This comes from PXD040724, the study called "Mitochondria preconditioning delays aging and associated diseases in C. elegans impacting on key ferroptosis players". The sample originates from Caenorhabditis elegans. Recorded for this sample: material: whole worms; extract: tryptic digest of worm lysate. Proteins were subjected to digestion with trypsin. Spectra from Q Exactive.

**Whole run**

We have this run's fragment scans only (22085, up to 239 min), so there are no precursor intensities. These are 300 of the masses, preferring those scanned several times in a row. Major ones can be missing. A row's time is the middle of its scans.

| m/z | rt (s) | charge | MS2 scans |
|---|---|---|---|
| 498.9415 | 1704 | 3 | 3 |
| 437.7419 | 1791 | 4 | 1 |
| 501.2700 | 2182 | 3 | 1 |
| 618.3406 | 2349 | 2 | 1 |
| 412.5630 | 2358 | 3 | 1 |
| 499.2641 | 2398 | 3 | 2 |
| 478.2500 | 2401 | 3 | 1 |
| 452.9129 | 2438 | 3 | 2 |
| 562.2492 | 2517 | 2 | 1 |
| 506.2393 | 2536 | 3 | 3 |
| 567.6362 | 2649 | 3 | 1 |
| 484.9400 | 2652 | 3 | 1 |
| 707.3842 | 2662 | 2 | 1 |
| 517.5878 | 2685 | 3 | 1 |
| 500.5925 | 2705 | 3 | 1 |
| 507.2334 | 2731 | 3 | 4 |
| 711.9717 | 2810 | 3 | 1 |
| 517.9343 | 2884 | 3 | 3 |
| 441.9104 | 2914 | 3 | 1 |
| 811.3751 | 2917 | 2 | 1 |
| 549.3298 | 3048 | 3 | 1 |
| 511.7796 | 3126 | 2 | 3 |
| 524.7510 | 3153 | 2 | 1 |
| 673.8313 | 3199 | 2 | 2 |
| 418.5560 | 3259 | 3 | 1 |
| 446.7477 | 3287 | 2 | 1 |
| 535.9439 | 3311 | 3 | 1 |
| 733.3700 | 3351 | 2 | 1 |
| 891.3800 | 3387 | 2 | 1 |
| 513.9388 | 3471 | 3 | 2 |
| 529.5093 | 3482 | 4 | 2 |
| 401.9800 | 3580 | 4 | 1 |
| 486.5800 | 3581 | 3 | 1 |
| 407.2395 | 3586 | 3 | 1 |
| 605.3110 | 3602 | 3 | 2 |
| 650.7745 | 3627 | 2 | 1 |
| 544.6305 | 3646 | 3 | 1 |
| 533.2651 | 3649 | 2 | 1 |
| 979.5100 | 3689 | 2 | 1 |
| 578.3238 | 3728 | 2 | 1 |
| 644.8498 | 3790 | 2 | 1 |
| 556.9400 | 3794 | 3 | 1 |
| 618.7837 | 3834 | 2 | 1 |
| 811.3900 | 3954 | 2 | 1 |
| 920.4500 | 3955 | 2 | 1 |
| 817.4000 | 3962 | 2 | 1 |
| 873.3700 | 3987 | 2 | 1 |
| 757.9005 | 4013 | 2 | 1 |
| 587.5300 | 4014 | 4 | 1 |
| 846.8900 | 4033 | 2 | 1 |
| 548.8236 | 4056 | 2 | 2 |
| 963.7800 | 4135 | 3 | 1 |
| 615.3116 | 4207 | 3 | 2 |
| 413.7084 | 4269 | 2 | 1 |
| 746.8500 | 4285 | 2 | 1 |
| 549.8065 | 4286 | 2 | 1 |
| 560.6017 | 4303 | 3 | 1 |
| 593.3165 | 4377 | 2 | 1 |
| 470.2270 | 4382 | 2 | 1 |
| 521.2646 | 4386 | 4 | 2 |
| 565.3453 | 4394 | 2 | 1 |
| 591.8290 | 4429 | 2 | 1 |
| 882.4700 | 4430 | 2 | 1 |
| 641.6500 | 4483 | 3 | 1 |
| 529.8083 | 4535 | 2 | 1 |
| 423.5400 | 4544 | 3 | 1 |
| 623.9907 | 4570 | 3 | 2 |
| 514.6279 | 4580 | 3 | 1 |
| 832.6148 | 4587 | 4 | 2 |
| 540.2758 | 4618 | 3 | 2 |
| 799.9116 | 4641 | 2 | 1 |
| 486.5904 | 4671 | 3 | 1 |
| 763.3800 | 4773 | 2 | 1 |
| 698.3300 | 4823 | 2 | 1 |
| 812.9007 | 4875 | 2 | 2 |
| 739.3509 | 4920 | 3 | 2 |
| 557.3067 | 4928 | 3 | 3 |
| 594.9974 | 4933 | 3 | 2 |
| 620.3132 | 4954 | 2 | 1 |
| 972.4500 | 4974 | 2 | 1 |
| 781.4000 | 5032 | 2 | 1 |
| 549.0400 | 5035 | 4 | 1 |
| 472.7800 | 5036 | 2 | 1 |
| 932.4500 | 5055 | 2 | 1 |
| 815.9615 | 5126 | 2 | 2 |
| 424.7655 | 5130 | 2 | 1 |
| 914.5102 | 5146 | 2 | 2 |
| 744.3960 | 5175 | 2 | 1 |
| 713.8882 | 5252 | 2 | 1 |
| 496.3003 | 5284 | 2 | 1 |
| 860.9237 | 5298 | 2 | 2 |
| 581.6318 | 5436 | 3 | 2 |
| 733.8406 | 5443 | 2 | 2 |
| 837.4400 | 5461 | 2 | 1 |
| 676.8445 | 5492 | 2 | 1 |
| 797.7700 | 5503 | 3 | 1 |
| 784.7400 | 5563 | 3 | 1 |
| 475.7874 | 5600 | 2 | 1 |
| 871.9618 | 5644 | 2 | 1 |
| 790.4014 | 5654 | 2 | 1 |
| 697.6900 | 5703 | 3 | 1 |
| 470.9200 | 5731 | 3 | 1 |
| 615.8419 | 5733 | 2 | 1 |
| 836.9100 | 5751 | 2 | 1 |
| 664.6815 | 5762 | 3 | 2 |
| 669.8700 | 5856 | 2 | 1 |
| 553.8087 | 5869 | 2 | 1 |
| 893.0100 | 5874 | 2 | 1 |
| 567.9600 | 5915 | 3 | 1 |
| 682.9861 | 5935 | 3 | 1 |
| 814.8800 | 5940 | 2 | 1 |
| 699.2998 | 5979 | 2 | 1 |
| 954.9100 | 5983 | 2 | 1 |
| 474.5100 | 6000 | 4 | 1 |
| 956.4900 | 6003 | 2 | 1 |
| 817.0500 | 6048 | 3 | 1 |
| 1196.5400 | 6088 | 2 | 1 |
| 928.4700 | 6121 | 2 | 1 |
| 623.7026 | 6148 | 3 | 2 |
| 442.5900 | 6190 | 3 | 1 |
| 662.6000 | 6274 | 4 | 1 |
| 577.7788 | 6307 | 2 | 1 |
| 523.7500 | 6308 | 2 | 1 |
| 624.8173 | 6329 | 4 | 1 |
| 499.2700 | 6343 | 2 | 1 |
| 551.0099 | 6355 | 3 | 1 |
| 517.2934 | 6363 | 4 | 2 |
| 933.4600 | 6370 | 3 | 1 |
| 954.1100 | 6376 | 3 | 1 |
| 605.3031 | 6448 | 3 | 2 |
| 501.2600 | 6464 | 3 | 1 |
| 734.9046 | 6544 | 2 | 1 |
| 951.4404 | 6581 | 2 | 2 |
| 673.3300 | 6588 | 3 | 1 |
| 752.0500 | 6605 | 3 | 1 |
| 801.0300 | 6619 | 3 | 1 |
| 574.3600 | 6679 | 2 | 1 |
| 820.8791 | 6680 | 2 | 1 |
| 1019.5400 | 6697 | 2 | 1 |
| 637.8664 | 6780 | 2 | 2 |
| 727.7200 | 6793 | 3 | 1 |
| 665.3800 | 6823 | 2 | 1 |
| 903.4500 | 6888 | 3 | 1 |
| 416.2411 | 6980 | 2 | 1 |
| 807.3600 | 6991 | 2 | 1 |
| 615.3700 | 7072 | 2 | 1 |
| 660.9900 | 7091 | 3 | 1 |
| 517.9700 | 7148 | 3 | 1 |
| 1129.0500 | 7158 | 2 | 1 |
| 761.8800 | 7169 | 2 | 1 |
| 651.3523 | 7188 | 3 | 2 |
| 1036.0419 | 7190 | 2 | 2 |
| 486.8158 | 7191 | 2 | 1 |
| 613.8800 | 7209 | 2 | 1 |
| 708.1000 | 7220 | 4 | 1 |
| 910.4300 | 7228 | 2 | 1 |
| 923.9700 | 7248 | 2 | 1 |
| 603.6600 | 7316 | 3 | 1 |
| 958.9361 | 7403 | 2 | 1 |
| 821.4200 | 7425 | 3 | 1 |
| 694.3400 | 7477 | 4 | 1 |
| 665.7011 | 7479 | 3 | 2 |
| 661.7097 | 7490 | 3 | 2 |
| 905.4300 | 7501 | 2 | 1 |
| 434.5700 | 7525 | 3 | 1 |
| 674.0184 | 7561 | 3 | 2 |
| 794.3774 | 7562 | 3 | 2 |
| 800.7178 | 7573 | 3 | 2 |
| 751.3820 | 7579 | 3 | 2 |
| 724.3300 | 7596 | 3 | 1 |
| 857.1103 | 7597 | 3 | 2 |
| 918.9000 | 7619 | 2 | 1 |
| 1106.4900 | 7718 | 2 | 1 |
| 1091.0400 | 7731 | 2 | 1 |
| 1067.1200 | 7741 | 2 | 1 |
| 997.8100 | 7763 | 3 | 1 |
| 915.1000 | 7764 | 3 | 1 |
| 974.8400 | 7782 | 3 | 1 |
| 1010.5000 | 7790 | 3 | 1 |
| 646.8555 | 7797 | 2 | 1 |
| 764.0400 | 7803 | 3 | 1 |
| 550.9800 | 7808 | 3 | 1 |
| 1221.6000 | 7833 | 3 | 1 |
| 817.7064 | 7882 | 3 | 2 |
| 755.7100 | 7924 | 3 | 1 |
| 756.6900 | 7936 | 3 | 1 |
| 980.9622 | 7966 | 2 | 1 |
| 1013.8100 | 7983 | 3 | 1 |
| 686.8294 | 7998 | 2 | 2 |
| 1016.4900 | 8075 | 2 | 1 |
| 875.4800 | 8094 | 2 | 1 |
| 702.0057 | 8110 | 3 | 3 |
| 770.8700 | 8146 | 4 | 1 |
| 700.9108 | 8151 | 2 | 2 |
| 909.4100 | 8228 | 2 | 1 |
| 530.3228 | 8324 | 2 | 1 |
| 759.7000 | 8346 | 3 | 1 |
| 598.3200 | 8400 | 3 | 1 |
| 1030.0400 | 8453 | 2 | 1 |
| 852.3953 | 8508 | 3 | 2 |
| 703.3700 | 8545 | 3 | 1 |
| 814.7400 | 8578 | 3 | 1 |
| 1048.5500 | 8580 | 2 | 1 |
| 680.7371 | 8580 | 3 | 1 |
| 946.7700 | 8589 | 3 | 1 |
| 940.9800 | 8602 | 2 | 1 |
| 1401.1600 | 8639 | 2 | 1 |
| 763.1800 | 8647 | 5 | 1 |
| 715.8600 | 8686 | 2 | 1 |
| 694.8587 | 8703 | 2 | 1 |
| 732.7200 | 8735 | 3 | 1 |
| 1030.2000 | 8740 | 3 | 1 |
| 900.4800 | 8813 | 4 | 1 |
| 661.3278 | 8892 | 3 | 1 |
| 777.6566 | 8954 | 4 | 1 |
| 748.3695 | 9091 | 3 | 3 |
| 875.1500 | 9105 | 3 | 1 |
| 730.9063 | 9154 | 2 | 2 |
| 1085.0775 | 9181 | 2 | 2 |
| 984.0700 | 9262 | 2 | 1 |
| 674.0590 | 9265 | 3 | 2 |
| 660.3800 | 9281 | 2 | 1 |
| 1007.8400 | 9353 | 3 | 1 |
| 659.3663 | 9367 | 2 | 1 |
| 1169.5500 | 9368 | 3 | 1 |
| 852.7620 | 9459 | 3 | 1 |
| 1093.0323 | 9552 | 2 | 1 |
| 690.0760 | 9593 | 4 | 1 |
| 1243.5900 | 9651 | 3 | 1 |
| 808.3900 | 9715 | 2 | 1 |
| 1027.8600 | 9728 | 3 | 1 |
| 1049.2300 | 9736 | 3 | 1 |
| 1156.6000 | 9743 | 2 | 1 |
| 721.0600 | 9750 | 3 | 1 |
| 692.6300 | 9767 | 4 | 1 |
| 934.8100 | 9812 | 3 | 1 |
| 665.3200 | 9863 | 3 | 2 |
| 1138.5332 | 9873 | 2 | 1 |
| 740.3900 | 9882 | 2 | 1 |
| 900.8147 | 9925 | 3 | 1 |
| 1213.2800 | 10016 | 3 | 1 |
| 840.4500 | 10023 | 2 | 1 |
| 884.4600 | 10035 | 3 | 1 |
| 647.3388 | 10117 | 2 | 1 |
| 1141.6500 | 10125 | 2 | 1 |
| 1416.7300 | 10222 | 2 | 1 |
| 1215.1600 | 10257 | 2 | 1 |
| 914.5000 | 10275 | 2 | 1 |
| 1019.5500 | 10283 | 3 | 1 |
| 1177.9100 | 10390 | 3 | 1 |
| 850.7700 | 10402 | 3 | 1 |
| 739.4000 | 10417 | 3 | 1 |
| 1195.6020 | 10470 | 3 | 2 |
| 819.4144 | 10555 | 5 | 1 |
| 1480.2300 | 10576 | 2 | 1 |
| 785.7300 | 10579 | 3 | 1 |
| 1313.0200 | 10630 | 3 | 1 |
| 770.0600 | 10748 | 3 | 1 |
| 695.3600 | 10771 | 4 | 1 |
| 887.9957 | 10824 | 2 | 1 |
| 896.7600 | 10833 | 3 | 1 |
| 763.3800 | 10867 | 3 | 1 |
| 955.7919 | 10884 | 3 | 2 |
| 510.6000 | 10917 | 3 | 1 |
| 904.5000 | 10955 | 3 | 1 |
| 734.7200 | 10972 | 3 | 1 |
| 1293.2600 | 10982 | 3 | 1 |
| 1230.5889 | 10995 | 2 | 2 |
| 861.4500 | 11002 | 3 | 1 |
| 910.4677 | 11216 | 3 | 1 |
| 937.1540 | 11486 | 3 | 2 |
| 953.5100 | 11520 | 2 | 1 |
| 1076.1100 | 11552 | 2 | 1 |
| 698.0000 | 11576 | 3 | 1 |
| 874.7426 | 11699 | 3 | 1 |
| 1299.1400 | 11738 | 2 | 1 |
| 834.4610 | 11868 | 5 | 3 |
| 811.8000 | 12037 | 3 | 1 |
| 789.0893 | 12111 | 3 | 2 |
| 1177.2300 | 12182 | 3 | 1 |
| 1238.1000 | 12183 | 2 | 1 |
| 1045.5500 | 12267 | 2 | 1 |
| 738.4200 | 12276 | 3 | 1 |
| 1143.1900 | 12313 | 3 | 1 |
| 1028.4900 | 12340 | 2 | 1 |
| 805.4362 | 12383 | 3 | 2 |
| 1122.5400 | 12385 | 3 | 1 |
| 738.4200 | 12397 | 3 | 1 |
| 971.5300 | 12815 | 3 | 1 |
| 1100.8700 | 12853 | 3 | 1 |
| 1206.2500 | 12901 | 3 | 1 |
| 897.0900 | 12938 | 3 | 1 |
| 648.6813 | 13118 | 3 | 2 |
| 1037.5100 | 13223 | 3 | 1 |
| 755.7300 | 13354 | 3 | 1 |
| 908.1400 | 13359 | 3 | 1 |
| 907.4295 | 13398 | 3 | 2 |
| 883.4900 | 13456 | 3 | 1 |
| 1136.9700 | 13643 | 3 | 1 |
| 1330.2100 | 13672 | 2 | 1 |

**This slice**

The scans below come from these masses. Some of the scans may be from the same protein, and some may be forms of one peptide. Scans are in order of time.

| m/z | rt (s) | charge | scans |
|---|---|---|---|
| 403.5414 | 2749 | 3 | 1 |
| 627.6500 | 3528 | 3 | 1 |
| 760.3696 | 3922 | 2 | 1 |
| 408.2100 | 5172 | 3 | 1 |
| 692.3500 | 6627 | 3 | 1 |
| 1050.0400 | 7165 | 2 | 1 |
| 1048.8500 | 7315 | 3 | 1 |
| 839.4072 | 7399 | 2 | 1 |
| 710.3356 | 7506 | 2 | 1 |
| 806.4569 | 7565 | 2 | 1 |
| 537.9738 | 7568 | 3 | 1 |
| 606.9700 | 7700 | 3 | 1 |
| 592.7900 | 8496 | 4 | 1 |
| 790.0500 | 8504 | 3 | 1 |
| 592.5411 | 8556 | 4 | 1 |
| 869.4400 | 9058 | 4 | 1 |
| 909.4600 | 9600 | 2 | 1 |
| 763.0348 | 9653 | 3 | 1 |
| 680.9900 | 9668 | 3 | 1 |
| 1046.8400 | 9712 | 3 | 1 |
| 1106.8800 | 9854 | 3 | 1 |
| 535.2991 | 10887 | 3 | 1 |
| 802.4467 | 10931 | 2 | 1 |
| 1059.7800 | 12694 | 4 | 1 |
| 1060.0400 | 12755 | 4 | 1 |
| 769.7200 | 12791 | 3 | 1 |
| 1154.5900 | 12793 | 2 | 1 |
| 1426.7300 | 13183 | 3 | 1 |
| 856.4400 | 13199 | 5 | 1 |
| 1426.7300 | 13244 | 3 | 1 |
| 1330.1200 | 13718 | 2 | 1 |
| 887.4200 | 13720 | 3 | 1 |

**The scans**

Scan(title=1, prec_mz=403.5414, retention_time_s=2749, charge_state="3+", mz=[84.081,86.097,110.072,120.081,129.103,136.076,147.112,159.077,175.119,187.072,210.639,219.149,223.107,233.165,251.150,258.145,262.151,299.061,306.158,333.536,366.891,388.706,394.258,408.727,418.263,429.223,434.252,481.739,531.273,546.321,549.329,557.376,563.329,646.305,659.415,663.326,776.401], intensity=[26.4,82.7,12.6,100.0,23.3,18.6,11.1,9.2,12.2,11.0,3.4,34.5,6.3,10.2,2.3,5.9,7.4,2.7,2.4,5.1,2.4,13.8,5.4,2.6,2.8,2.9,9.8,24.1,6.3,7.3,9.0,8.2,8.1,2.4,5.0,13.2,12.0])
Peak assignments: 175.119 [y1 +R], 306.158 [y2 +M], 434.252 [y3 +K], 663.326 [y5 +ND], 776.401 [y6 +L], 388.706 [y6++], 481.739 [y8++ +GE], 531.273 [y9++ +V], 646.305 [y5-NH3], 219.149 [a2], 159.077 [int(GE-CO)], 187.072 [int(GE)], 84.081 [imm K-NH3], 86.097 [imm L/I], 120.081 [imm F]
Candidates:
- FVGELNDKMR (0.99)
Source protein: Puromycin-sensitive aminopeptidase (pam-1, Q4TT88)

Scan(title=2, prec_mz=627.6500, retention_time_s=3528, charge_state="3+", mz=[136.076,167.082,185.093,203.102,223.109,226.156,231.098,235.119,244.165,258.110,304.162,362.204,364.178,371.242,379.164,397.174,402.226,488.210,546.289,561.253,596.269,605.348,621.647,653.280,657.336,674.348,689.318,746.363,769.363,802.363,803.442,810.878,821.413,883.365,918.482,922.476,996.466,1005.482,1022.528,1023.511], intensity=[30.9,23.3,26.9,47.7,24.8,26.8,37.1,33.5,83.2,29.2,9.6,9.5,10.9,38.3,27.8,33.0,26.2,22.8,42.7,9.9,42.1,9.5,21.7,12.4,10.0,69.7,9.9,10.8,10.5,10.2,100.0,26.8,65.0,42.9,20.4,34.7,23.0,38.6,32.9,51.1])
Peak assignments: 304.162 [y2 +ER], 546.289 [y4 +EI], 674.348 [y5 +Q], 821.413 [y6 +F], 1023.511 [y8 +TT], 621.647 [prec-H2O+++]
Candidates:
- LMNLRETTTFQEIER (0.90)
Source protein: Puromycin-sensitive aminopeptidase (pam-1, Q4TT88)

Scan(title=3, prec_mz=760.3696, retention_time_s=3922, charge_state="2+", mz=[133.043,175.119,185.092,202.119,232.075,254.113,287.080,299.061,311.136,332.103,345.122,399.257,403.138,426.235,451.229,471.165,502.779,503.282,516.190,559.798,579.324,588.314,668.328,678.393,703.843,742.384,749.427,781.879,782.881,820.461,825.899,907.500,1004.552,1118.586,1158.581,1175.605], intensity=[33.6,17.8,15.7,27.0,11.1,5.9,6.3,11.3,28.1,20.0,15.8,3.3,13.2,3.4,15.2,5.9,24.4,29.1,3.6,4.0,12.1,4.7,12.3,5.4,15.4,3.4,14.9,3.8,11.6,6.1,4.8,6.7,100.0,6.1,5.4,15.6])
Peak assignments: 175.119 [y1 +R], 451.229 [y3 +FE], 579.324 [y4 +K], 678.393 [y5 +V], 749.427 [y6 +A], 820.461 [y7 +A], 907.500 [y8 +S], 1004.552 [y9 +P], 502.779 [y9++], 1118.586 [y10 +N], 559.798 [y10++], 1175.605 [y11 +G], 588.314 [y11++], 668.328 [y12++ +C[Carbamidomethyl]], 703.843 [y13++ +A], 185.092 [b2 +[Acetyl]-AA], 345.122 [b3 +C[Carbamidomethyl]], 516.190 [b5 +GN], 1158.581 [y11-NH3], 232.075 [int(AC[Carbamidomethyl])], 332.103 [int(C[Carbamidomethyl]GN)], 403.138 [int(AC[Carbamidomethyl]GN)], 426.235 [int(PSAAV)], 133.043 [imm C(cam)], 503.282 [y9++ 13C]
Candidates:
- [Acetyl]-AAC[Carbamidomethyl]GNPSAAVKFER (0.99)
Source protein: Puromycin-sensitive aminopeptidase (pam-1, Q4TT88)

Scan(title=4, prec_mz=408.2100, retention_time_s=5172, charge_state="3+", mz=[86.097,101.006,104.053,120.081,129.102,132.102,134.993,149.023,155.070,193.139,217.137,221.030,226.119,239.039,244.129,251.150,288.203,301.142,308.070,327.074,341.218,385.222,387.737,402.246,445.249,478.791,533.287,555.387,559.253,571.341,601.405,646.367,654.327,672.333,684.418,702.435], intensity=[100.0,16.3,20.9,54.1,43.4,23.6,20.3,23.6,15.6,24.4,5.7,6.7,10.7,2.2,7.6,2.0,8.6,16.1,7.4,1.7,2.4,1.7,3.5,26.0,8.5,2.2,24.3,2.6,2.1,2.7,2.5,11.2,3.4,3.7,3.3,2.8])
Peak assignments: 288.203 [y2 +LR], 402.246 [y3 +N], 533.287 [y4 +M], 646.367 [y5 +L], 387.737 [y6++ +K], 445.249 [y7++ +D], 385.222 [y3-NH3], 559.253 [b5-H2O], 672.333 [b6-H2O], 244.129 [int(DK)], 86.097 [imm L/I], 104.053 [imm M], 120.081 [imm F]
Candidates:
- EGFDKLMNLR (0.90)
Source protein: Puromycin-sensitive aminopeptidase (pam-1, Q4TT88)

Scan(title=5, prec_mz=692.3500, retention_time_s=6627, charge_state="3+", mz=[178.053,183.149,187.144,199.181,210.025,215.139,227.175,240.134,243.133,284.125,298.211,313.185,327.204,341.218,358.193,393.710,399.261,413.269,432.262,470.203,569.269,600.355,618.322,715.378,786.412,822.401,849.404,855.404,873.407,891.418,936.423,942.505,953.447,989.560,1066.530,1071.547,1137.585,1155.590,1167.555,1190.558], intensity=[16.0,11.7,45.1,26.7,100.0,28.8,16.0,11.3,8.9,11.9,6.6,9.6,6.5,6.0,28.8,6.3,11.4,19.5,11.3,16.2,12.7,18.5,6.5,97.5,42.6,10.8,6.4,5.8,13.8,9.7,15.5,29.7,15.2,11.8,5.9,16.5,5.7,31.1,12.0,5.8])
Peak assignments: 432.262 [y3 +WVK], 618.322 [y5 +GE], 715.378 [y6 +P], 358.193 [y6++], 786.412 [y7 +A], 393.710 [y7++], 942.505 [y9 +GV], 1071.547 [y10 +E], 891.418 [b7], 1190.558 [b10 +IEG], 822.401 [b15++], 240.134 [b2-H2O], 873.407 [b7-H2O], 284.125 [int(PGE)], 470.203 [int(PGEW)], 569.269 [int(PGEWV)]
Candidates:
- EKQQEFTIEGVAPGEWVK (0.90)
Source protein: Puromycin-sensitive aminopeptidase (pam-1, Q4TT88)

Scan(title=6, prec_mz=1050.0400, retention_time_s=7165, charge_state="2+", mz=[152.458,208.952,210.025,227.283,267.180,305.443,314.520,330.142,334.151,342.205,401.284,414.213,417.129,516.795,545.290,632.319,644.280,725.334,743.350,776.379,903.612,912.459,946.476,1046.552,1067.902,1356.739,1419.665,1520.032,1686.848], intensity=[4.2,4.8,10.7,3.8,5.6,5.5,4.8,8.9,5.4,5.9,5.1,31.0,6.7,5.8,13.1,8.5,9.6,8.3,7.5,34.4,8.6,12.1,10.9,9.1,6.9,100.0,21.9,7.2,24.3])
Peak assignments: 545.290 [y5], 632.319 [y6 +S], 776.379 [y8 +GS], 946.476 [y10 +AV], 1356.739 [y14], 330.142 [b3 +NSQ], 644.280 [b5 +WQ], 743.350 [b6 +V], 725.334 [b6-H2O], 414.213 [int(WQV)]
Candidates:
- NSQWQVPITVAVGSSPSDVK (0.90)
Source protein: Puromycin-sensitive aminopeptidase (pam-1, Q4TT88)

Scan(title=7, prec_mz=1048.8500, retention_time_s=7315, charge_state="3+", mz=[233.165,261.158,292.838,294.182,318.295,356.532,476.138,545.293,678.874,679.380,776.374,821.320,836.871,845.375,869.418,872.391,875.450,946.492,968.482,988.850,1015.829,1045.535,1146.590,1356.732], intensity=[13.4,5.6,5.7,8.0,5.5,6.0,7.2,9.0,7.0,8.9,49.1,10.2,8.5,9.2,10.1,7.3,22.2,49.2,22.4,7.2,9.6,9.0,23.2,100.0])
Compared with scan 6, this peptide measures about 1045.46 Da heavier. Shared peaks include that scan's y5, y8, y10 and y14.
Peak assignments: 545.293 [y5], 776.374 [y8 +GSS], 875.450 [y9 +V], 946.492 [y10 +A], 1045.535 [y11 +V], 1146.590 [y12 +T], 1356.732 [y14 +PI], 678.874 [y14++], 261.158 [b2 +FI], 821.320 [b8], 845.375 [b15++], 836.871 [b15-NH3++], 233.165 [a2], 679.380 [y14++ 13C]
Candidates:
- FISDGGEDPKNSQWQVPITVAVGSSPSDVK (0.90)
Source protein: Puromycin-sensitive aminopeptidase (pam-1, Q4TT88)

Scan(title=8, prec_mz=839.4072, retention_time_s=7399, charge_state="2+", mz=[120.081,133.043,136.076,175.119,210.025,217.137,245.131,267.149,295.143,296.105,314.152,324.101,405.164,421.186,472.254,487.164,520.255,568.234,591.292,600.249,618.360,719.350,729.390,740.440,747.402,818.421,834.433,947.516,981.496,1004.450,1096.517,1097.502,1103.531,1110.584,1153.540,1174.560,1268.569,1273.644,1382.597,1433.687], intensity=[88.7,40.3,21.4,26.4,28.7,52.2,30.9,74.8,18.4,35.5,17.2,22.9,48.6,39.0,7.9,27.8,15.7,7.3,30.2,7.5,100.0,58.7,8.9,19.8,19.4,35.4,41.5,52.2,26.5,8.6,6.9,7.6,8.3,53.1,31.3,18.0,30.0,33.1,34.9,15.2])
Peak assignments: 618.360 [y5], 747.402 [y6 +E], 834.433 [y7 +S], 947.516 [y8 +L], 1110.584 [y9 +Y], 1273.644 [y10 +Y], 1433.687 [y11 +C[Carbamidomethyl]], 245.131 [b2 +ML], 405.164 [b3 +C[Carbamidomethyl]], 729.390 [y6-H2O], 217.137 [a2], 296.105 [int(C[Carbamidomethyl]Y-CO)], 324.101 [int(C[Carbamidomethyl]Y)], 472.254 [int(PVFQ)], 487.164 [int(C[Carbamidomethyl]YY)], 600.249 [int(LC[Carbamidomethyl]YY)], 120.081 [imm F], 133.043 [imm C(cam)], 136.076 [imm Y]
Candidates:
- MLC[Carbamidomethyl]YYLSEPVFQK (0.99)
Source protein: Puromycin-sensitive aminopeptidase (pam-1, Q4TT88)
Likely also present: FFNDGDYVQAVMDR/2 at m/z 838.87, with 175.119 [y1], 295.143 [b2], 421.186 [y3], 520.255 [y4], 591.292 [y5], 719.350 [y6], 818.421 [y7], 1382.597 [y12]

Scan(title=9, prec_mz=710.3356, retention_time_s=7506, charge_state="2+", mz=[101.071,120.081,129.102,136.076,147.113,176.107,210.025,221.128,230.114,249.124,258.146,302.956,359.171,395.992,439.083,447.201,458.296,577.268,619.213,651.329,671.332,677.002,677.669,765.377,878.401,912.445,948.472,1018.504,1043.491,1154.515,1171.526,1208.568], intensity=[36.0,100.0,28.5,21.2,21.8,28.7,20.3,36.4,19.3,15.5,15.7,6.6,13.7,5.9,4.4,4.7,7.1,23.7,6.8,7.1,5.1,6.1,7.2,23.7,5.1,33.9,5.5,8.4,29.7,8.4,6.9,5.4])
Peak assignments: 147.113 [y1 +K], 651.329 [y5], 765.377 [y6 +N], 912.445 [y7 +F], 1043.491 [y8 +M], 249.124 [b2 +FT], 129.102 [y1-H2O], 258.146 [y2-H2O], 1154.515 [y9-NH3], 577.268 [y9-H2O++], 359.171 [b3-H2O], 221.128 [a2], 230.114 [int(TQ)], 101.071 [imm Q], 120.081 [imm F]
Candidates:
- FTQMFNDFLEK (0.99)
Source protein: Puromycin-sensitive aminopeptidase (pam-1, Q4TT88)

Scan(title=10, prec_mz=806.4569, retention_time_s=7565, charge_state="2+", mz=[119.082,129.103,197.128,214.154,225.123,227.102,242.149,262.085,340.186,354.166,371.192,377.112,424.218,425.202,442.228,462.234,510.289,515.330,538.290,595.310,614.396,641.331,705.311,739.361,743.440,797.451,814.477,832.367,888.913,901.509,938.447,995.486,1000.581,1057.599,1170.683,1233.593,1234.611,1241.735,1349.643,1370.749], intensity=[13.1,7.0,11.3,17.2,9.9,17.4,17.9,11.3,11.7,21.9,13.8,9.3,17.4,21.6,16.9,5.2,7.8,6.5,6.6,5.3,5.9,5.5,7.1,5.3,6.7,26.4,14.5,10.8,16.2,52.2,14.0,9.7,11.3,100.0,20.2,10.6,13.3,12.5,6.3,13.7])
Peak assignments: 515.330 [y4], 614.396 [y5 +V], 743.440 [y6 +E], 814.477 [y7 +A], 901.509 [y8 +S], 1000.581 [y9 +V], 1057.599 [y10 +G], 1170.683 [y11 +I], 242.149 [b2 +QL], 371.192 [b3 +E], 442.228 [b4 +A], 225.123 [b2-NH3], 354.166 [b3-NH3], 424.218 [b4-H2O], 425.202 [b4-NH3], 538.290 [b5-NH3], 595.310 [b6-NH3], 214.154 [a2], 797.451 [prec-H2O++]
Candidates:
- QLEAIGVSAEVINLR (0.99)
Source protein: Pyruvate dehydrogenase E1 component subunit beta, mitochondrial (pdhb-1, O44451)

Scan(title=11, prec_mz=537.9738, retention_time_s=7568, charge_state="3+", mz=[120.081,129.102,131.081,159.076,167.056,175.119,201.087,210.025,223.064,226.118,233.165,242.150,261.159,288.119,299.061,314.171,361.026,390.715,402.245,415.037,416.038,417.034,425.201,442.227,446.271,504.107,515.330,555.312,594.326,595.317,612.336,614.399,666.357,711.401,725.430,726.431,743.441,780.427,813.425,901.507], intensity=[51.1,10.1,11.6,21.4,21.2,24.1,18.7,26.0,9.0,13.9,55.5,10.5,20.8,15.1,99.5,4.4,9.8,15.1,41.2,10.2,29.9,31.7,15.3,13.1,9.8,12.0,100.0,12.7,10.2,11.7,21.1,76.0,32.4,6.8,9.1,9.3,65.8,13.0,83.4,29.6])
The same neutral mass as scan 10, in a different charge state and at about the same time. The peaks in common include that scan's b2, b4, y4, y5, y6 and y8.
Peak assignments: 175.119 [y1 +R], 402.245 [y3 +NL], 515.330 [y4 +I], 614.399 [y5 +V], 743.441 [y6 +E], 901.507 [y8 +SA], 242.150 [b2 +QL], 442.227 [b4 +EA], 555.312 [b5 +I], 612.336 [b6 +G], 711.401 [b7 +V], 725.430 [y6-H2O], 425.201 [b4-NH3], 594.326 [b6-H2O], 780.427 [b8-H2O], 131.081 [int(SA-CO)], 159.076 [int(SA)], 201.087 [int(EA)], 288.119 [int(SAE)], 314.171 [int(LEA)]
Candidates:
- QLEAIGVSAEVINLR (0.99)
Source protein: Pyruvate dehydrogenase E1 component subunit beta, mitochondrial (pdhb-1, O44451)

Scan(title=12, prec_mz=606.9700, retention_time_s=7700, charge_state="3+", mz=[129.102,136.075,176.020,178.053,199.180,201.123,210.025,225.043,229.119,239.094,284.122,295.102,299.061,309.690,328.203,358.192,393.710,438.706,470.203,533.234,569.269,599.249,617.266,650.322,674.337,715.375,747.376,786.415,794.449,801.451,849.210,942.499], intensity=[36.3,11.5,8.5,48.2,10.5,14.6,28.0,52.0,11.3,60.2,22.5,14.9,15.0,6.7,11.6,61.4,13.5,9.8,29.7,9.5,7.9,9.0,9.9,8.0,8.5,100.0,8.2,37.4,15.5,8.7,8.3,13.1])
Peak assignments: 715.375 [y6], 358.192 [y6++], 786.415 [y7 +A], 393.710 [y7++], 942.499 [y9 +GV], 533.234 [b4], 129.102 [y1-H2O], 284.122 [int(PGE)], 470.203 [int(PGEW)], 569.269 [int(PGEWV)]
Candidates:
- QQEFTIEGVAPGEWVK at M+1 (0.80)
- Q[Deamidated]QEFTIEGVAPGEWVK (0.05)
Deamidation and a 13C precursor both add about 1 Da.
Source protein: Puromycin-sensitive aminopeptidase (pam-1, Q4TT88)

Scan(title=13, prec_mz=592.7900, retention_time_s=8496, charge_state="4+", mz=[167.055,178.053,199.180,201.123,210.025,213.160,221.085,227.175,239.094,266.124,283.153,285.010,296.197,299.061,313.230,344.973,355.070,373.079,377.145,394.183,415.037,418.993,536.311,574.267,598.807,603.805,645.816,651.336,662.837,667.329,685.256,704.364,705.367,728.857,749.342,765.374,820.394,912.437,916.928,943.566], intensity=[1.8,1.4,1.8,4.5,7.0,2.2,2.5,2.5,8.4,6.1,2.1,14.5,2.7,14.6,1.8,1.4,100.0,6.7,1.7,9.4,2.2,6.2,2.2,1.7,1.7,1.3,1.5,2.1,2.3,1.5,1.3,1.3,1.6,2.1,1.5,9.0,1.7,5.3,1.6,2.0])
Peak assignments: 536.311 [y4], 651.336 [y5 +D], 765.374 [y6 +N], 912.437 [y7 +F], 266.124 [b3 +AGH], 394.183 [b4 +Q], 705.367 [b7 +PTI], 820.394 [b8 +D], 598.807 [b11++ +KFT], 662.837 [b12++ +Q], 574.267 [b6-H2O]
Candidates:
- AGHQPTIDKFTQMFNDFLEK at M+1 (0.95)
Source protein: Puromycin-sensitive aminopeptidase (pam-1, Q4TT88)

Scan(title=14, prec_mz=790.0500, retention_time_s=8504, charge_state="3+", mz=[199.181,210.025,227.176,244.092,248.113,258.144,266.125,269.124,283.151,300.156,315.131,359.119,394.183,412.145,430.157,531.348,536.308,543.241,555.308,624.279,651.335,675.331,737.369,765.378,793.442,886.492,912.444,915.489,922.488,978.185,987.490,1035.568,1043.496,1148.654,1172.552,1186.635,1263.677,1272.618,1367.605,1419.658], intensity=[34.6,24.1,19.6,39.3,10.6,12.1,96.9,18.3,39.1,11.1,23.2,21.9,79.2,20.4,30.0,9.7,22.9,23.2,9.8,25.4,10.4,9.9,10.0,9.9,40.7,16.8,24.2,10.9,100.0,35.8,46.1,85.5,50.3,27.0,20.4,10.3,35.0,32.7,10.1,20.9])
Peak assignments: 536.308 [y4], 651.335 [y5 +D], 765.378 [y6 +N], 912.444 [y7 +F], 1043.496 [y8 +M], 1419.658 [y11 +FTQ], 987.490 [y16++], 266.125 [b3 +AGH], 394.183 [b4 +Q], 258.144 [y2-H2O], 248.113 [b3-H2O]
Candidates:
- AGHQPTIDKFTQMFNDFLEK at M+1 (0.90)
Source protein: Puromycin-sensitive aminopeptidase (pam-1, Q4TT88)

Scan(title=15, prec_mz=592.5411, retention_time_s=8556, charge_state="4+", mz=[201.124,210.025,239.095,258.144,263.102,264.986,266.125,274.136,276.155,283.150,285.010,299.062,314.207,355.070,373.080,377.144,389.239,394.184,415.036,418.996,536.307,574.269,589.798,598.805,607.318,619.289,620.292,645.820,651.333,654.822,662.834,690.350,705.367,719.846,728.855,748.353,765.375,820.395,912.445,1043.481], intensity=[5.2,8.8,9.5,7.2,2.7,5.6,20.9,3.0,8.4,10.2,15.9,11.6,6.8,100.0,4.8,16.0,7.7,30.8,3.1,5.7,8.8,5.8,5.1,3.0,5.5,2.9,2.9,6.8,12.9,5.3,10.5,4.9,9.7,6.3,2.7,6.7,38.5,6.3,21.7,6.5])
Against scan 9, this peptide measures about 947.48 Da heavier. Recurring here: that scan's y5, y6, y7 and y8.
Peak assignments: 276.155 [y2 +EK], 389.239 [y3 +L], 536.307 [y4 +F], 651.333 [y5 +D], 765.375 [y6 +N], 912.445 [y7 +F], 1043.481 [y8 +M], 266.125 [b3 +AGH], 394.184 [b4 +Q], 705.367 [b7 +PTI], 820.395 [b8 +D], 598.805 [b11++ +KFT], 662.834 [b12++ +Q], 258.144 [y2-H2O], 748.353 [y6-NH3], 574.269 [b6-H2O], 589.798 [b11-H2O++], 719.846 [b13-NH3++], 263.102 [int(DF)], 377.144 [int(FND)]
Candidates:
- AGHQPTIDKFTQMFNDFLEK (0.99)
Source protein: Puromycin-sensitive aminopeptidase (pam-1, Q4TT88)

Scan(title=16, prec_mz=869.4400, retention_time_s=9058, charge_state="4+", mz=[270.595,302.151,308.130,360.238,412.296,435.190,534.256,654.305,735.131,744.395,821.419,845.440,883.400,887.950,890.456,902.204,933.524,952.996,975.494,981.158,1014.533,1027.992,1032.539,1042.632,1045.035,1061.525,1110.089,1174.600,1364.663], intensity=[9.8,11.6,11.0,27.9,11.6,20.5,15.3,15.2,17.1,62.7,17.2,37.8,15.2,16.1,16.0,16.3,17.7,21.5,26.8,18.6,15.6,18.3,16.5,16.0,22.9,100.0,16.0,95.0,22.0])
Peak assignments: 360.238 [y3 +GKR], 744.395 [y7], 845.440 [y8 +T], 1061.525 [y10 +SE], 1174.600 [y11 +I], 435.190 [b4], 534.256 [b5 +V], 821.419 [b15++], 302.151 [b3-H2O]
Candidates:
- ATFDVTLEVENHLTALSNMNVISETPTADGKR at M+1 (0.75)
- ATFDVTLEVENHLTALSN[Deamidated]MNVISETPTADGKR (0.05)
Deamidation and a 13C precursor both add about 1 Da.
Source protein: Puromycin-sensitive aminopeptidase (pam-1, Q4TT88), if the peptide is right

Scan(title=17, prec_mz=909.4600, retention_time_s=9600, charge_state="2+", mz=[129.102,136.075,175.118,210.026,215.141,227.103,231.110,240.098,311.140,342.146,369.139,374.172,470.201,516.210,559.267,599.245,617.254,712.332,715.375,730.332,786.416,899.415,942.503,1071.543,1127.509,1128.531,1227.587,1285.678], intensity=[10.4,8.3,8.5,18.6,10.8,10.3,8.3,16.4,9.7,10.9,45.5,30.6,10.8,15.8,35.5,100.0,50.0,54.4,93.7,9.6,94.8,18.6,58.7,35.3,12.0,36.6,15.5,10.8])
Compared with scan 5, the neutral mass is about 257.12 Da lighter. Shared peaks include scan 5's y6, y7, y9 and y10.
Peak assignments: 715.375 [y6], 786.416 [y7 +A], 942.503 [y9 +GV], 1071.543 [y10 +E], 1285.678 [y12 +TI], 129.102 [y1-H2O], 240.098 [b2-NH3], 369.139 [b3-NH3], 516.210 [b4-NH3], 617.254 [b5-NH3], 730.332 [b6-NH3], 215.141 [int(TI)], 470.201 [int(PGEW)]
Candidates:
- QQEFTIEGVAPGEWVK (0.90)
Source protein: Puromycin-sensitive aminopeptidase (pam-1, Q4TT88)

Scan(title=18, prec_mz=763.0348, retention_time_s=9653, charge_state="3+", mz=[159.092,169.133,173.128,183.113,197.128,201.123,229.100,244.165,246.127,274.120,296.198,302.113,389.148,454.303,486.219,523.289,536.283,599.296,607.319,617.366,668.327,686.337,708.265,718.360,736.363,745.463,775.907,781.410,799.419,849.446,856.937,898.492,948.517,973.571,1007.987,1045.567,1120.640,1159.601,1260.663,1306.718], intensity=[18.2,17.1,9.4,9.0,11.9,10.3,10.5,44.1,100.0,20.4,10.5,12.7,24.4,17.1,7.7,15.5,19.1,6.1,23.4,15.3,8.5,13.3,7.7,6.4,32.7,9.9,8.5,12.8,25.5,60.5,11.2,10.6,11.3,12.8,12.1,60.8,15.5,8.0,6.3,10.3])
Peak assignments: 244.165 [y2 +PK], 454.303 [y4 +PL], 617.366 [y5 +Y], 745.463 [y6 +K], 973.571 [y8 +DI], 1120.640 [y9 +F], 1306.718 [y10 +W], 856.937 [y13++ +YNE], 274.120 [b2 +C[Carbamidomethyl]I], 389.148 [b3 +D], 246.127 [a2], 302.113 [int(DW)], 159.092 [imm W]
Candidates:
- C[Carbamidomethyl]IDWYNEWFDIKYPLPK (0.99)
Source protein: Puromycin-sensitive aminopeptidase (pam-1, Q4TT88)
Likely also present: VTLEDQIVQTNPVLEAFGNAK/3 at m/z 762.74, with 201.123 [b2], 536.283 [y5], 607.319 [y6], 686.337 [b6], 736.363 [y7], 799.419 [b7], 849.446 [y8], 898.492 [b8], 948.517 [y9], 1045.567 [y10], 1260.663 [y12]

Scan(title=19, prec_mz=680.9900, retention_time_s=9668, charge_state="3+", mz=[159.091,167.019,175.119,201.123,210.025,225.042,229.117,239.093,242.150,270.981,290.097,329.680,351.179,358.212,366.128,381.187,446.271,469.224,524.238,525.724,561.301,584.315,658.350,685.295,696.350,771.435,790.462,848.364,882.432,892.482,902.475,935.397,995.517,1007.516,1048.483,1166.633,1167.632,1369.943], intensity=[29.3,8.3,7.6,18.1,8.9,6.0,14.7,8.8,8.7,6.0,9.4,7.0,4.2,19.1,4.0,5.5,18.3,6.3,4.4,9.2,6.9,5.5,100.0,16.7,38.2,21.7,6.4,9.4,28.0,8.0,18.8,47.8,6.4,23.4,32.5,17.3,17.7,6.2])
Peak assignments: 175.119 [y1 +R], 446.271 [y4 +IAS], 561.301 [y5 +D], 658.350 [y6 +P], 329.680 [y6++], 771.435 [y7 +L], 902.475 [y8 +M], 229.117 [b2 +VE], 201.123 [a2], 366.128 [int(YSD)]
Candidates:
- VEYSDEMLTAMLPDIASR (0.90)
Source protein: Puromycin-sensitive aminopeptidase (pam-1, Q4TT88)
Likely also present: HFPSINWLISYSEYMR/3 at m/z 681.66, with 469.224 [y3], 685.295 [y5], 696.350 [b6], 848.364 [y6], 935.397 [y7]

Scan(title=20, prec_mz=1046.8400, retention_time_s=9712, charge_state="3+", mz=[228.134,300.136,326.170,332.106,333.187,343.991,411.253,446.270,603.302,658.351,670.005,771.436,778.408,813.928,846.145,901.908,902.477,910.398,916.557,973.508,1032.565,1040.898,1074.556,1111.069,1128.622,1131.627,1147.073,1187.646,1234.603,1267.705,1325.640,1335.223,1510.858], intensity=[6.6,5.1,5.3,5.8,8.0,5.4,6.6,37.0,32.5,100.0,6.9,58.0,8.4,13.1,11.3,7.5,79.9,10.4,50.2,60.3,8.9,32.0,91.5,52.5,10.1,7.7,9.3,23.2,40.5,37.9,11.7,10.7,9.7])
Peak assignments: 333.187 [y3 +ASR], 446.270 [y4 +I], 658.351 [y6 +PD], 771.436 [y7 +L], 902.477 [y8 +M], 973.508 [y9 +A], 1074.556 [y10 +T], 1187.646 [y11 +L], 228.134 [b2 +LN], 1325.640 [b12], 910.398 [b16++], 901.908 [b16-NH3++], 326.170 [int(LPD)], 332.106 [int(SDE)]
Candidates:
- LNSGTTGFYRVEYSDEMLTAMLPDIASR at M+1 (0.90)
Source protein: Puromycin-sensitive aminopeptidase (pam-1, Q4TT88)

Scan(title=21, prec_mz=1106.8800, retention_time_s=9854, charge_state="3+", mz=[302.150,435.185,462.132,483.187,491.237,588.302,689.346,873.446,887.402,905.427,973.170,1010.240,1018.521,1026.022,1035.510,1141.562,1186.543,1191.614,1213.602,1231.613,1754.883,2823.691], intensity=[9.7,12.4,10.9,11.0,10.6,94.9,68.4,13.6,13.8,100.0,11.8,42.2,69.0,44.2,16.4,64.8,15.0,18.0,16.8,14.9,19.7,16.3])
Peak assignments: 491.237 [y5], 588.302 [y6 +P], 689.346 [y7 +T], 905.427 [y9 +SE], 1018.521 [y10 +I], 1231.613 [y12 +NV], 435.185 [b4], 1754.883 [b16], 887.402 [y9-H2O], 1213.602 [y12-H2O], 302.150 [b3-H2O], 1035.510 [b19-NH3++], 1141.562 [b21-H2O++]
Candidates:
- ATFDVTLEVENHLTALSNMNVISETPTADGK at M+1 (0.80)
- ATFDVTLEVENHLTALSN[Deamidated]MNVISETPTADGK (0.05)
Deamidation and a 13C precursor both add about 1 Da.
Source protein: Puromycin-sensitive aminopeptidase (pam-1, Q4TT88)

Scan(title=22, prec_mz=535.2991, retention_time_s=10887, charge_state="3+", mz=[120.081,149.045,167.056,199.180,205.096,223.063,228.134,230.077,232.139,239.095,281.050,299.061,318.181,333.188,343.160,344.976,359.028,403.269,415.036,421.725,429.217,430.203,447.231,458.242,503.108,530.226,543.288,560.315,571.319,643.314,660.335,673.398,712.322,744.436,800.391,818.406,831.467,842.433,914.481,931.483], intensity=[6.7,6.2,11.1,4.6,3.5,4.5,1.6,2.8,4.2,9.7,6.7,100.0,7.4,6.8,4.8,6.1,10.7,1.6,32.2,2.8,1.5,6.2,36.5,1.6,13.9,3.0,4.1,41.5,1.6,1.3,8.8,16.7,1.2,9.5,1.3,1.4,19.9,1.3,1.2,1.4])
Peak assignments: 232.139 [y2 +GR], 333.188 [y3 +T], 447.231 [y4 +N], 560.315 [y5 +L], 673.398 [y6 +L], 744.436 [y7 +A], 831.467 [y8 +S], 205.096 [b2 +FG], 318.181 [b3 +L], 660.335 [b6 +IND], 931.483 [b9 +LSA], 429.217 [y4-H2O], 430.203 [y4-NH3], 543.288 [y5-NH3], 643.314 [b6-NH3], 842.433 [b8-H2O], 228.134 [int(IN)], 230.077 [int(ND)], 343.160 [int(IND)], 120.081 [imm F]
Candidates:
- FGLINDLSALLNTGR (0.99)
Source protein: Puromycin-sensitive aminopeptidase (pam-1, Q4TT88)

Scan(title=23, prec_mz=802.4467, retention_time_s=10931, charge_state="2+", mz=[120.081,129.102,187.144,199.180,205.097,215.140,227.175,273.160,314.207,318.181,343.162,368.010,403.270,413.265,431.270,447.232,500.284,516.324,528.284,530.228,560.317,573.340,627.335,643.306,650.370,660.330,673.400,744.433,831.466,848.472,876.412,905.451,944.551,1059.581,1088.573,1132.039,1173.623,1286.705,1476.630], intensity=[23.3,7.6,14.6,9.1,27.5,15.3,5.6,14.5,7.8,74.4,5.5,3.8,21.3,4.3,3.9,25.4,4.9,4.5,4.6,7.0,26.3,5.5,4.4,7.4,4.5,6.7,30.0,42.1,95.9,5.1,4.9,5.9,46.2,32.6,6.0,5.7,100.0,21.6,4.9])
Same neutral mass as scan 22, at another charge. Recurring here: that scan's b2, b3, b6, y4, y5, y6, y7 and y8.
Peak assignments: 447.232 [y4], 560.317 [y5 +L], 673.400 [y6 +L], 744.433 [y7 +A], 831.466 [y8 +S], 944.551 [y9 +L], 1059.581 [y10 +D], 1173.623 [y11 +N], 1286.705 [y12 +I], 205.097 [b2 +FG], 318.181 [b3 +L], 431.270 [b4 +I], 660.330 [b6 +ND], 528.284 [b5-NH3], 643.306 [b6-NH3], 403.270 [a4], 199.180 [int(LI-CO)], 227.175 [int(LI)], 343.162 [int(IND)], 120.081 [imm F]
Candidates:
- FGLINDLSALLNTGR (0.99)
Source protein: Puromycin-sensitive aminopeptidase (pam-1, Q4TT88)

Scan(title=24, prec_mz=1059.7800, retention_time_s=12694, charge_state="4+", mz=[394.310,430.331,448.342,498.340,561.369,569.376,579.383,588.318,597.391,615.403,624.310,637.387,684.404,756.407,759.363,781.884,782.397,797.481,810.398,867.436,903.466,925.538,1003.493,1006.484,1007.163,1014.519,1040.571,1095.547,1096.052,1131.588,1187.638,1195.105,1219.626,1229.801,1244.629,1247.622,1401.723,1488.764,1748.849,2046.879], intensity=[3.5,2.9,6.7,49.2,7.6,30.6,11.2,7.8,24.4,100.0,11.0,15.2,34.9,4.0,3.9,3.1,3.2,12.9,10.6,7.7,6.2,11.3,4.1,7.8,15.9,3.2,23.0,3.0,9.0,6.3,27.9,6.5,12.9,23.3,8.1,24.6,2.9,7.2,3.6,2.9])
Peak assignments: 498.340 [y4], 569.376 [y5 +A], 684.404 [y6 +D], 797.481 [y7 +L], 925.538 [y8 +Q], 1040.571 [y9 +D], 1187.638 [y10 +F], 1401.723 [y12 +DV], 1488.764 [y13 +S], 1748.849 [y15 +ME], 588.318 [b5], 903.466 [b8 +SVE], 1247.622 [b11 +TGW], 624.310 [b11++], 781.884 [b14++ +PFA], 810.398 [b15++ +G], 1003.493 [b19++], 1095.547 [b21++ +IA], 1195.105 [b23++ +AQ], 1244.629 [b24++ +V], 756.407 [b7-H2O], 1219.626 [a11]
Candidates:
- THHLVSVETGWPFAGIGSEIAAQVMESDVFDQLDAPLLR (0.90)
Source protein: Pyruvate dehydrogenase E1 component subunit beta, mitochondrial (pdhb-1, O44451)

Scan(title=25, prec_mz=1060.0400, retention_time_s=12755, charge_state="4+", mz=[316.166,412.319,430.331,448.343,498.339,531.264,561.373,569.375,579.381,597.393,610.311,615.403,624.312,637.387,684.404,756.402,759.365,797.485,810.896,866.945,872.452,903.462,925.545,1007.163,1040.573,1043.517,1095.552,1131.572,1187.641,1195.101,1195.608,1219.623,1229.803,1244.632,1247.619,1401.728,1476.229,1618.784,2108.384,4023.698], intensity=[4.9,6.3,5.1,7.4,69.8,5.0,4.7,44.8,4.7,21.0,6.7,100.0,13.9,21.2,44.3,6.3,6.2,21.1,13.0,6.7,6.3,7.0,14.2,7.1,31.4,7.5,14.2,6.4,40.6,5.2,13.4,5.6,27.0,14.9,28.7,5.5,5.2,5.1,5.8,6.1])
Peak assignments: 498.339 [y4], 569.375 [y5 +A], 684.404 [y6 +D], 797.485 [y7 +L], 925.545 [y8 +Q], 1040.573 [y9 +D], 1187.641 [y10 +F], 1401.728 [y12 +DV], 903.462 [b8], 1247.619 [b11 +TGW], 624.312 [b11++], 866.945 [b16++], 1095.552 [b21++], 1195.101 [b23++ +AQ], 1244.632 [b24++ +V], 1043.517 [b10-H2O], 1219.623 [a11], 316.166 [int(PFA)], 1195.608 [b23++ 13C]
Candidates:
- THHLVSVETGWPFAGIGSEIAAQVMESDVFDQLDAPLLR at M+1 (0.90)
Source protein: Pyruvate dehydrogenase E1 component subunit beta, mitochondrial (pdhb-1, O44451)

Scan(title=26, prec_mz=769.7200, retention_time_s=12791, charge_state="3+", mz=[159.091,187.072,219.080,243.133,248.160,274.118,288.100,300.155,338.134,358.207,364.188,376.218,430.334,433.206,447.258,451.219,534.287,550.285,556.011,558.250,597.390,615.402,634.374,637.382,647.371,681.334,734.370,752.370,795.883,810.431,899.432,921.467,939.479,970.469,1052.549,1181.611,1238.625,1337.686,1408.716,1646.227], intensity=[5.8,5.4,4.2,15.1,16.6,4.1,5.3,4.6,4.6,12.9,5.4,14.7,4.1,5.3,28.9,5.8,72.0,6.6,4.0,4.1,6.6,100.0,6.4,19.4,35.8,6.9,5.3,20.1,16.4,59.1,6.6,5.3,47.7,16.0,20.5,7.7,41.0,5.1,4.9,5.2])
Peak assignments: 248.160 [y2 +TK], 376.218 [y3 +Q], 447.258 [y4 +A], 534.287 [y5 +S], 647.371 [y6 +I], 810.431 [y7 +Y], 939.479 [y8 +E], 1052.549 [y9 +L], 1181.611 [y10 +E], 1238.625 [y11 +G], 1337.686 [y12 +V], 1408.716 [y13 +A], 219.080 [b2 +MS], 681.334 [b6], 752.370 [b7 +A], 899.432 [b8 +F], 970.469 [b9 +A], 358.207 [y3-H2O], 921.467 [y8-H2O], 288.100 [b3-H2O], 187.072 [int(GE)], 243.133 [int(EL)], 300.155 [int(GEL)], 338.134 [int(SSY)], 364.188 [int(SYL)], 451.219 [int(SSYL)]
Candidates:
- MSSYLVAFAVGELEYISAQTK (0.99)
Source protein: Puromycin-sensitive aminopeptidase (pam-1, Q4TT88)

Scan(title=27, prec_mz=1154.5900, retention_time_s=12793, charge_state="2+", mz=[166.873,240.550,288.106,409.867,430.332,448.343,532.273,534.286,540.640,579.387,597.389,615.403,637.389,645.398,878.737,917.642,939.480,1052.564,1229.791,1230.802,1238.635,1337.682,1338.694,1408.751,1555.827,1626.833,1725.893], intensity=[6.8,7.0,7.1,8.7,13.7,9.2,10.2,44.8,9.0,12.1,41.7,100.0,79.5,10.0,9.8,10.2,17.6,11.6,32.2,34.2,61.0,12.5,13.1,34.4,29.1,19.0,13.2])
Peak assignments: 534.286 [y5], 939.480 [y8 +EYI], 1052.564 [y9 +L], 1238.635 [y11 +GE], 1337.682 [y12 +V], 1408.751 [y13 +A], 1555.827 [y14 +F], 1626.833 [y15 +A], 1725.893 [y16 +V], 288.106 [b3-H2O], 1338.694 [y12 13C]
Candidates:
- MSSYLVAFAVGELEYISAQTK at M+1 (0.90)
Source protein: Puromycin-sensitive aminopeptidase (pam-1, Q4TT88)

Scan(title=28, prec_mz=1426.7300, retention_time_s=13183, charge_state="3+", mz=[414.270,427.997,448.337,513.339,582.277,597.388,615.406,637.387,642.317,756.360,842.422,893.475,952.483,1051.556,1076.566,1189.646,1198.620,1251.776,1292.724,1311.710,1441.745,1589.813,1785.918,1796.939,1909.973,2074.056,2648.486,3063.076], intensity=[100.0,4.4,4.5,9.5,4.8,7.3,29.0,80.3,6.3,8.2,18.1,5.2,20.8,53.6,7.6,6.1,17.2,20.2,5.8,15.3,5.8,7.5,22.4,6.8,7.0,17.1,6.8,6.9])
Peak assignments: 414.270 [y4], 513.339 [y5 +V], 1076.566 [y10], 1189.646 [y11 +L], 1589.813 [y15], 1785.918 [y17 +PV], 893.475 [y17++], 642.317 [b6], 756.360 [b7 +N], 952.483 [b9 +PV], 1051.556 [b10 +V], 1198.620 [b11 +F], 1311.710 [b12 +L], 842.422 [b15++ +ENE], 1796.939 [b16 +I], 1909.973 [b17 +L]
Candidates:
- AAIRDDNPVVFLENEILYGQSFPVGDEVLSDDFVVPIGK at M+1 (0.85)
Source protein: Pyruvate dehydrogenase E1 component subunit beta, mitochondrial (pdhb-1, O44451)

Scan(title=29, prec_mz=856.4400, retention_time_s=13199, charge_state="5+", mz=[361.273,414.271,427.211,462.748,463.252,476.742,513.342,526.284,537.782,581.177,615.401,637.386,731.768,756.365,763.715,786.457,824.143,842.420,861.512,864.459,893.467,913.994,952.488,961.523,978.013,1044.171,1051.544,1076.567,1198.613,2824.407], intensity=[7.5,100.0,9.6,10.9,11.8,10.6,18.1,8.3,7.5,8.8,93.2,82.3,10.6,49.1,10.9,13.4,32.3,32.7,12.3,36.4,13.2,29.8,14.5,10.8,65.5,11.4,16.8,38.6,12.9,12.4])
Peak assignments: 414.271 [y4], 513.342 [y5 +V], 1076.567 [y10], 893.467 [y17++], 756.365 [b7], 427.211 [b8++ +P], 952.488 [b9 +V], 476.742 [b9++], 1051.544 [b10 +V], 526.284 [b10++], 1198.613 [b11 +F], 842.420 [b15++]
Candidates:
- AAIRDDNPVVFLENEILYGQSFPVGDEVLSDDFVVPIGK at M+1 (0.85)
Source protein: Pyruvate dehydrogenase E1 component subunit beta, mitochondrial (pdhb-1, O44451)

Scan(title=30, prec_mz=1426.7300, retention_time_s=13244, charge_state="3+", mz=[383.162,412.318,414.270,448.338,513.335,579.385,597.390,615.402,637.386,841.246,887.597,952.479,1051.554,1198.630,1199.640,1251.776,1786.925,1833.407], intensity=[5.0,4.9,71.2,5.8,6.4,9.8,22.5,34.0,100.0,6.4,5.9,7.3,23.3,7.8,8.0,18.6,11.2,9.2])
Peak assignments: 414.270 [y4], 513.335 [y5 +V], 952.479 [b9], 1051.554 [b10 +V], 1198.630 [b11 +F], 1833.407 [b33++], 1199.640 [b11 13C]
Candidates:
- AAIRDDNPVVFLENEILYGQSFPVGDEVLSDDFVVPIGK at M+1 (0.50)
- AAIRDDNPVVFLEN[Deamidated]EILYGQSFPVGDEVLSDDFVVPIGK (0.10)
Deamidation and a 13C precursor both add about 1 Da.
Source protein: Pyruvate dehydrogenase E1 component subunit beta, mitochondrial (pdhb-1, O44451), if the peptide is right

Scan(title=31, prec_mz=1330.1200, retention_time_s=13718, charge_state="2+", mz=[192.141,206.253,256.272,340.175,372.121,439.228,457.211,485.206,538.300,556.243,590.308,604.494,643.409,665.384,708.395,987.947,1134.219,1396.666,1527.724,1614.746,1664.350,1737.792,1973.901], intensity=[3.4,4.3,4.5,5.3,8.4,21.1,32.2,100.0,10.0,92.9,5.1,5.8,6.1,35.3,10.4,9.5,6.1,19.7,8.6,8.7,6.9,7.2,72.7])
Peak assignments: 439.228 [y3 +TYR], 538.300 [y4 +V], 708.395 [y6 +GL], 1396.666 [y12], 1527.724 [y13 +M], 1614.746 [y14 +S], 1973.901 [y17 +PDF]
Candidates:
- C[Carbamidomethyl]DLIAIPDFSMGAMENWGLVTYR (0.90)
Source protein: Puromycin-sensitive aminopeptidase (pam-1, Q4TT88)

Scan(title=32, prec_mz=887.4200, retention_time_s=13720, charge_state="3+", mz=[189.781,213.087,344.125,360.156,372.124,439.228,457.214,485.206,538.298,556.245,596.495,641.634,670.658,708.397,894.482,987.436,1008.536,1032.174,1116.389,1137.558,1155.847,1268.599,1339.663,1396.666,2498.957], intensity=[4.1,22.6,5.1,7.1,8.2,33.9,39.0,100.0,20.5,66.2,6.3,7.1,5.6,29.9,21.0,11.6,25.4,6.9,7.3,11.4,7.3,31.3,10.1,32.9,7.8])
Peak assignments: 439.228 [y3 +TYR], 538.298 [y4 +V], 708.397 [y6 +GL], 894.482 [y7 +W], 1008.536 [y8 +N], 1137.558 [y9 +E], 1268.599 [y10 +M], 1339.663 [y11 +A], 1396.666 [y12 +G], 987.436 [y17++], 213.087 [int(PD)], 360.156 [int(PDF)]
Candidates:
- C[Carbamidomethyl]DLIAIPDFSMGAMENWGLVTYR at M+1 (0.90)
Source protein: Puromycin-sensitive aminopeptidase (pam-1, Q4TT88)

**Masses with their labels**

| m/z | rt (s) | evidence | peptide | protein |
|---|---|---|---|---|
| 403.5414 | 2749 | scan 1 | FVGELNDKMR | pam-1 |
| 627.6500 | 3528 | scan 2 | LMNLRETTTFQEIER | pam-1 |
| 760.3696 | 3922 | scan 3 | [Acetyl]-AAC[Carbamidomethyl]GNPSAAVKFER | pam-1 |
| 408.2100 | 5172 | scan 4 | EGFDKLMNLR | pam-1 |
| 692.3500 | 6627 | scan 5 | EKQQEFTIEGVAPGEWVK | pam-1 |
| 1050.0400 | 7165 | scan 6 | NSQWQVPITVAVGSSPSDVK | pam-1 |
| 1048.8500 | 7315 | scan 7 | FISDGGEDPKNSQWQVPITVAVGSSPSDVK | pam-1 |
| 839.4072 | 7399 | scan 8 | MLC[Carbamidomethyl]YYLSEPVFQK | pam-1 |
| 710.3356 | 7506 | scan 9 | FTQMFNDFLEK | pam-1 |
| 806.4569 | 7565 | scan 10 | QLEAIGVSAEVINLR | pdhb-1 |
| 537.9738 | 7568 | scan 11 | QLEAIGVSAEVINLR | pdhb-1 |
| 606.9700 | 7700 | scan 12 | QQEFTIEGVAPGEWVK at M+1 (uncertain) | pam-1 |
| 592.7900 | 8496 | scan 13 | AGHQPTIDKFTQMFNDFLEK at M+1 | pam-1 |
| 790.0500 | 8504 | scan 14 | AGHQPTIDKFTQMFNDFLEK at M+1 | pam-1 |
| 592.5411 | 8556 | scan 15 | AGHQPTIDKFTQMFNDFLEK | pam-1 |
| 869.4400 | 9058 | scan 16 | ATFDVTLEVENHLTALSNMNVISETPTADGKR at M+1 (uncertain) | pam-1, if the peptide is right |
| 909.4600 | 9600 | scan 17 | QQEFTIEGVAPGEWVK | pam-1 |
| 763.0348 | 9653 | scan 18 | C[Carbamidomethyl]IDWYNEWFDIKYPLPK | pam-1 |
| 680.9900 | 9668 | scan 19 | VEYSDEMLTAMLPDIASR | pam-1 |
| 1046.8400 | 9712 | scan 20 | LNSGTTGFYRVEYSDEMLTAMLPDIASR at M+1 | pam-1 |
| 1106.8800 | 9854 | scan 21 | ATFDVTLEVENHLTALSNMNVISETPTADGK at M+1 (uncertain) | pam-1 |
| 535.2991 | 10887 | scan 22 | FGLINDLSALLNTGR | pam-1 |
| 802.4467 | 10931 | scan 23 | FGLINDLSALLNTGR | pam-1 |
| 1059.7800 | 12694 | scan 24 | THHLVSVETGWPFAGIGSEIAAQVMESDVFDQLDAPLLR | pdhb-1 |
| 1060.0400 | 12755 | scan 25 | THHLVSVETGWPFAGIGSEIAAQVMESDVFDQLDAPLLR at M+1 | pdhb-1 |
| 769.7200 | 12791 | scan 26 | MSSYLVAFAVGELEYISAQTK | pam-1 |
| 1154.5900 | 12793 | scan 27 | MSSYLVAFAVGELEYISAQTK at M+1 | pam-1 |
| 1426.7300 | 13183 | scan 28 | AAIRDDNPVVFLENEILYGQSFPVGDEVLSDDFVVPIGK at M+1 | pdhb-1 |
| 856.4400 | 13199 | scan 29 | AAIRDDNPVVFLENEILYGQSFPVGDEVLSDDFVVPIGK at M+1 | pdhb-1 |
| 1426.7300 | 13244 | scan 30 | AAIRDDNPVVFLENEILYGQSFPVGDEVLSDDFVVPIGK at M+1 (only a guess) | pdhb-1, if the peptide is right |
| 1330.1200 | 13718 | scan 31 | C[Carbamidomethyl]DLIAIPDFSMGAMENWGLVTYR | pam-1 |
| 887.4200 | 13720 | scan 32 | C[Carbamidomethyl]DLIAIPDFSMGAMENWGLVTYR at M+1 | pam-1 |

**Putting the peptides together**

- Scans 1, 2, 3, 4, 5, 6, 7, 8, 9, 12, 13, 14, 15, 17, 18, 19, 20, 21, 22, 23, 26, 27, 31 and 32: 18 peptides of Puromycin-sensitive aminopeptidase (pam-1, Q4TT88). These scans cover residues 66-79, 174-183, 224-254, 266-286, 313-352, 472-484, 551-580, 587-632, 640-654, 742-761 and 784-803 of its 948 residues. Scan 16 may belong here too.
- Scans 10, 11, 24, 25, 28 and 29: 3 peptides of Pyruvate dehydrogenase E1 component subunit beta, mitochondrial (pdhb-1, O44451). These scans cover residues 181-219, 247-261 and 278-316 of its 352 residues. Scan 30 may belong here too.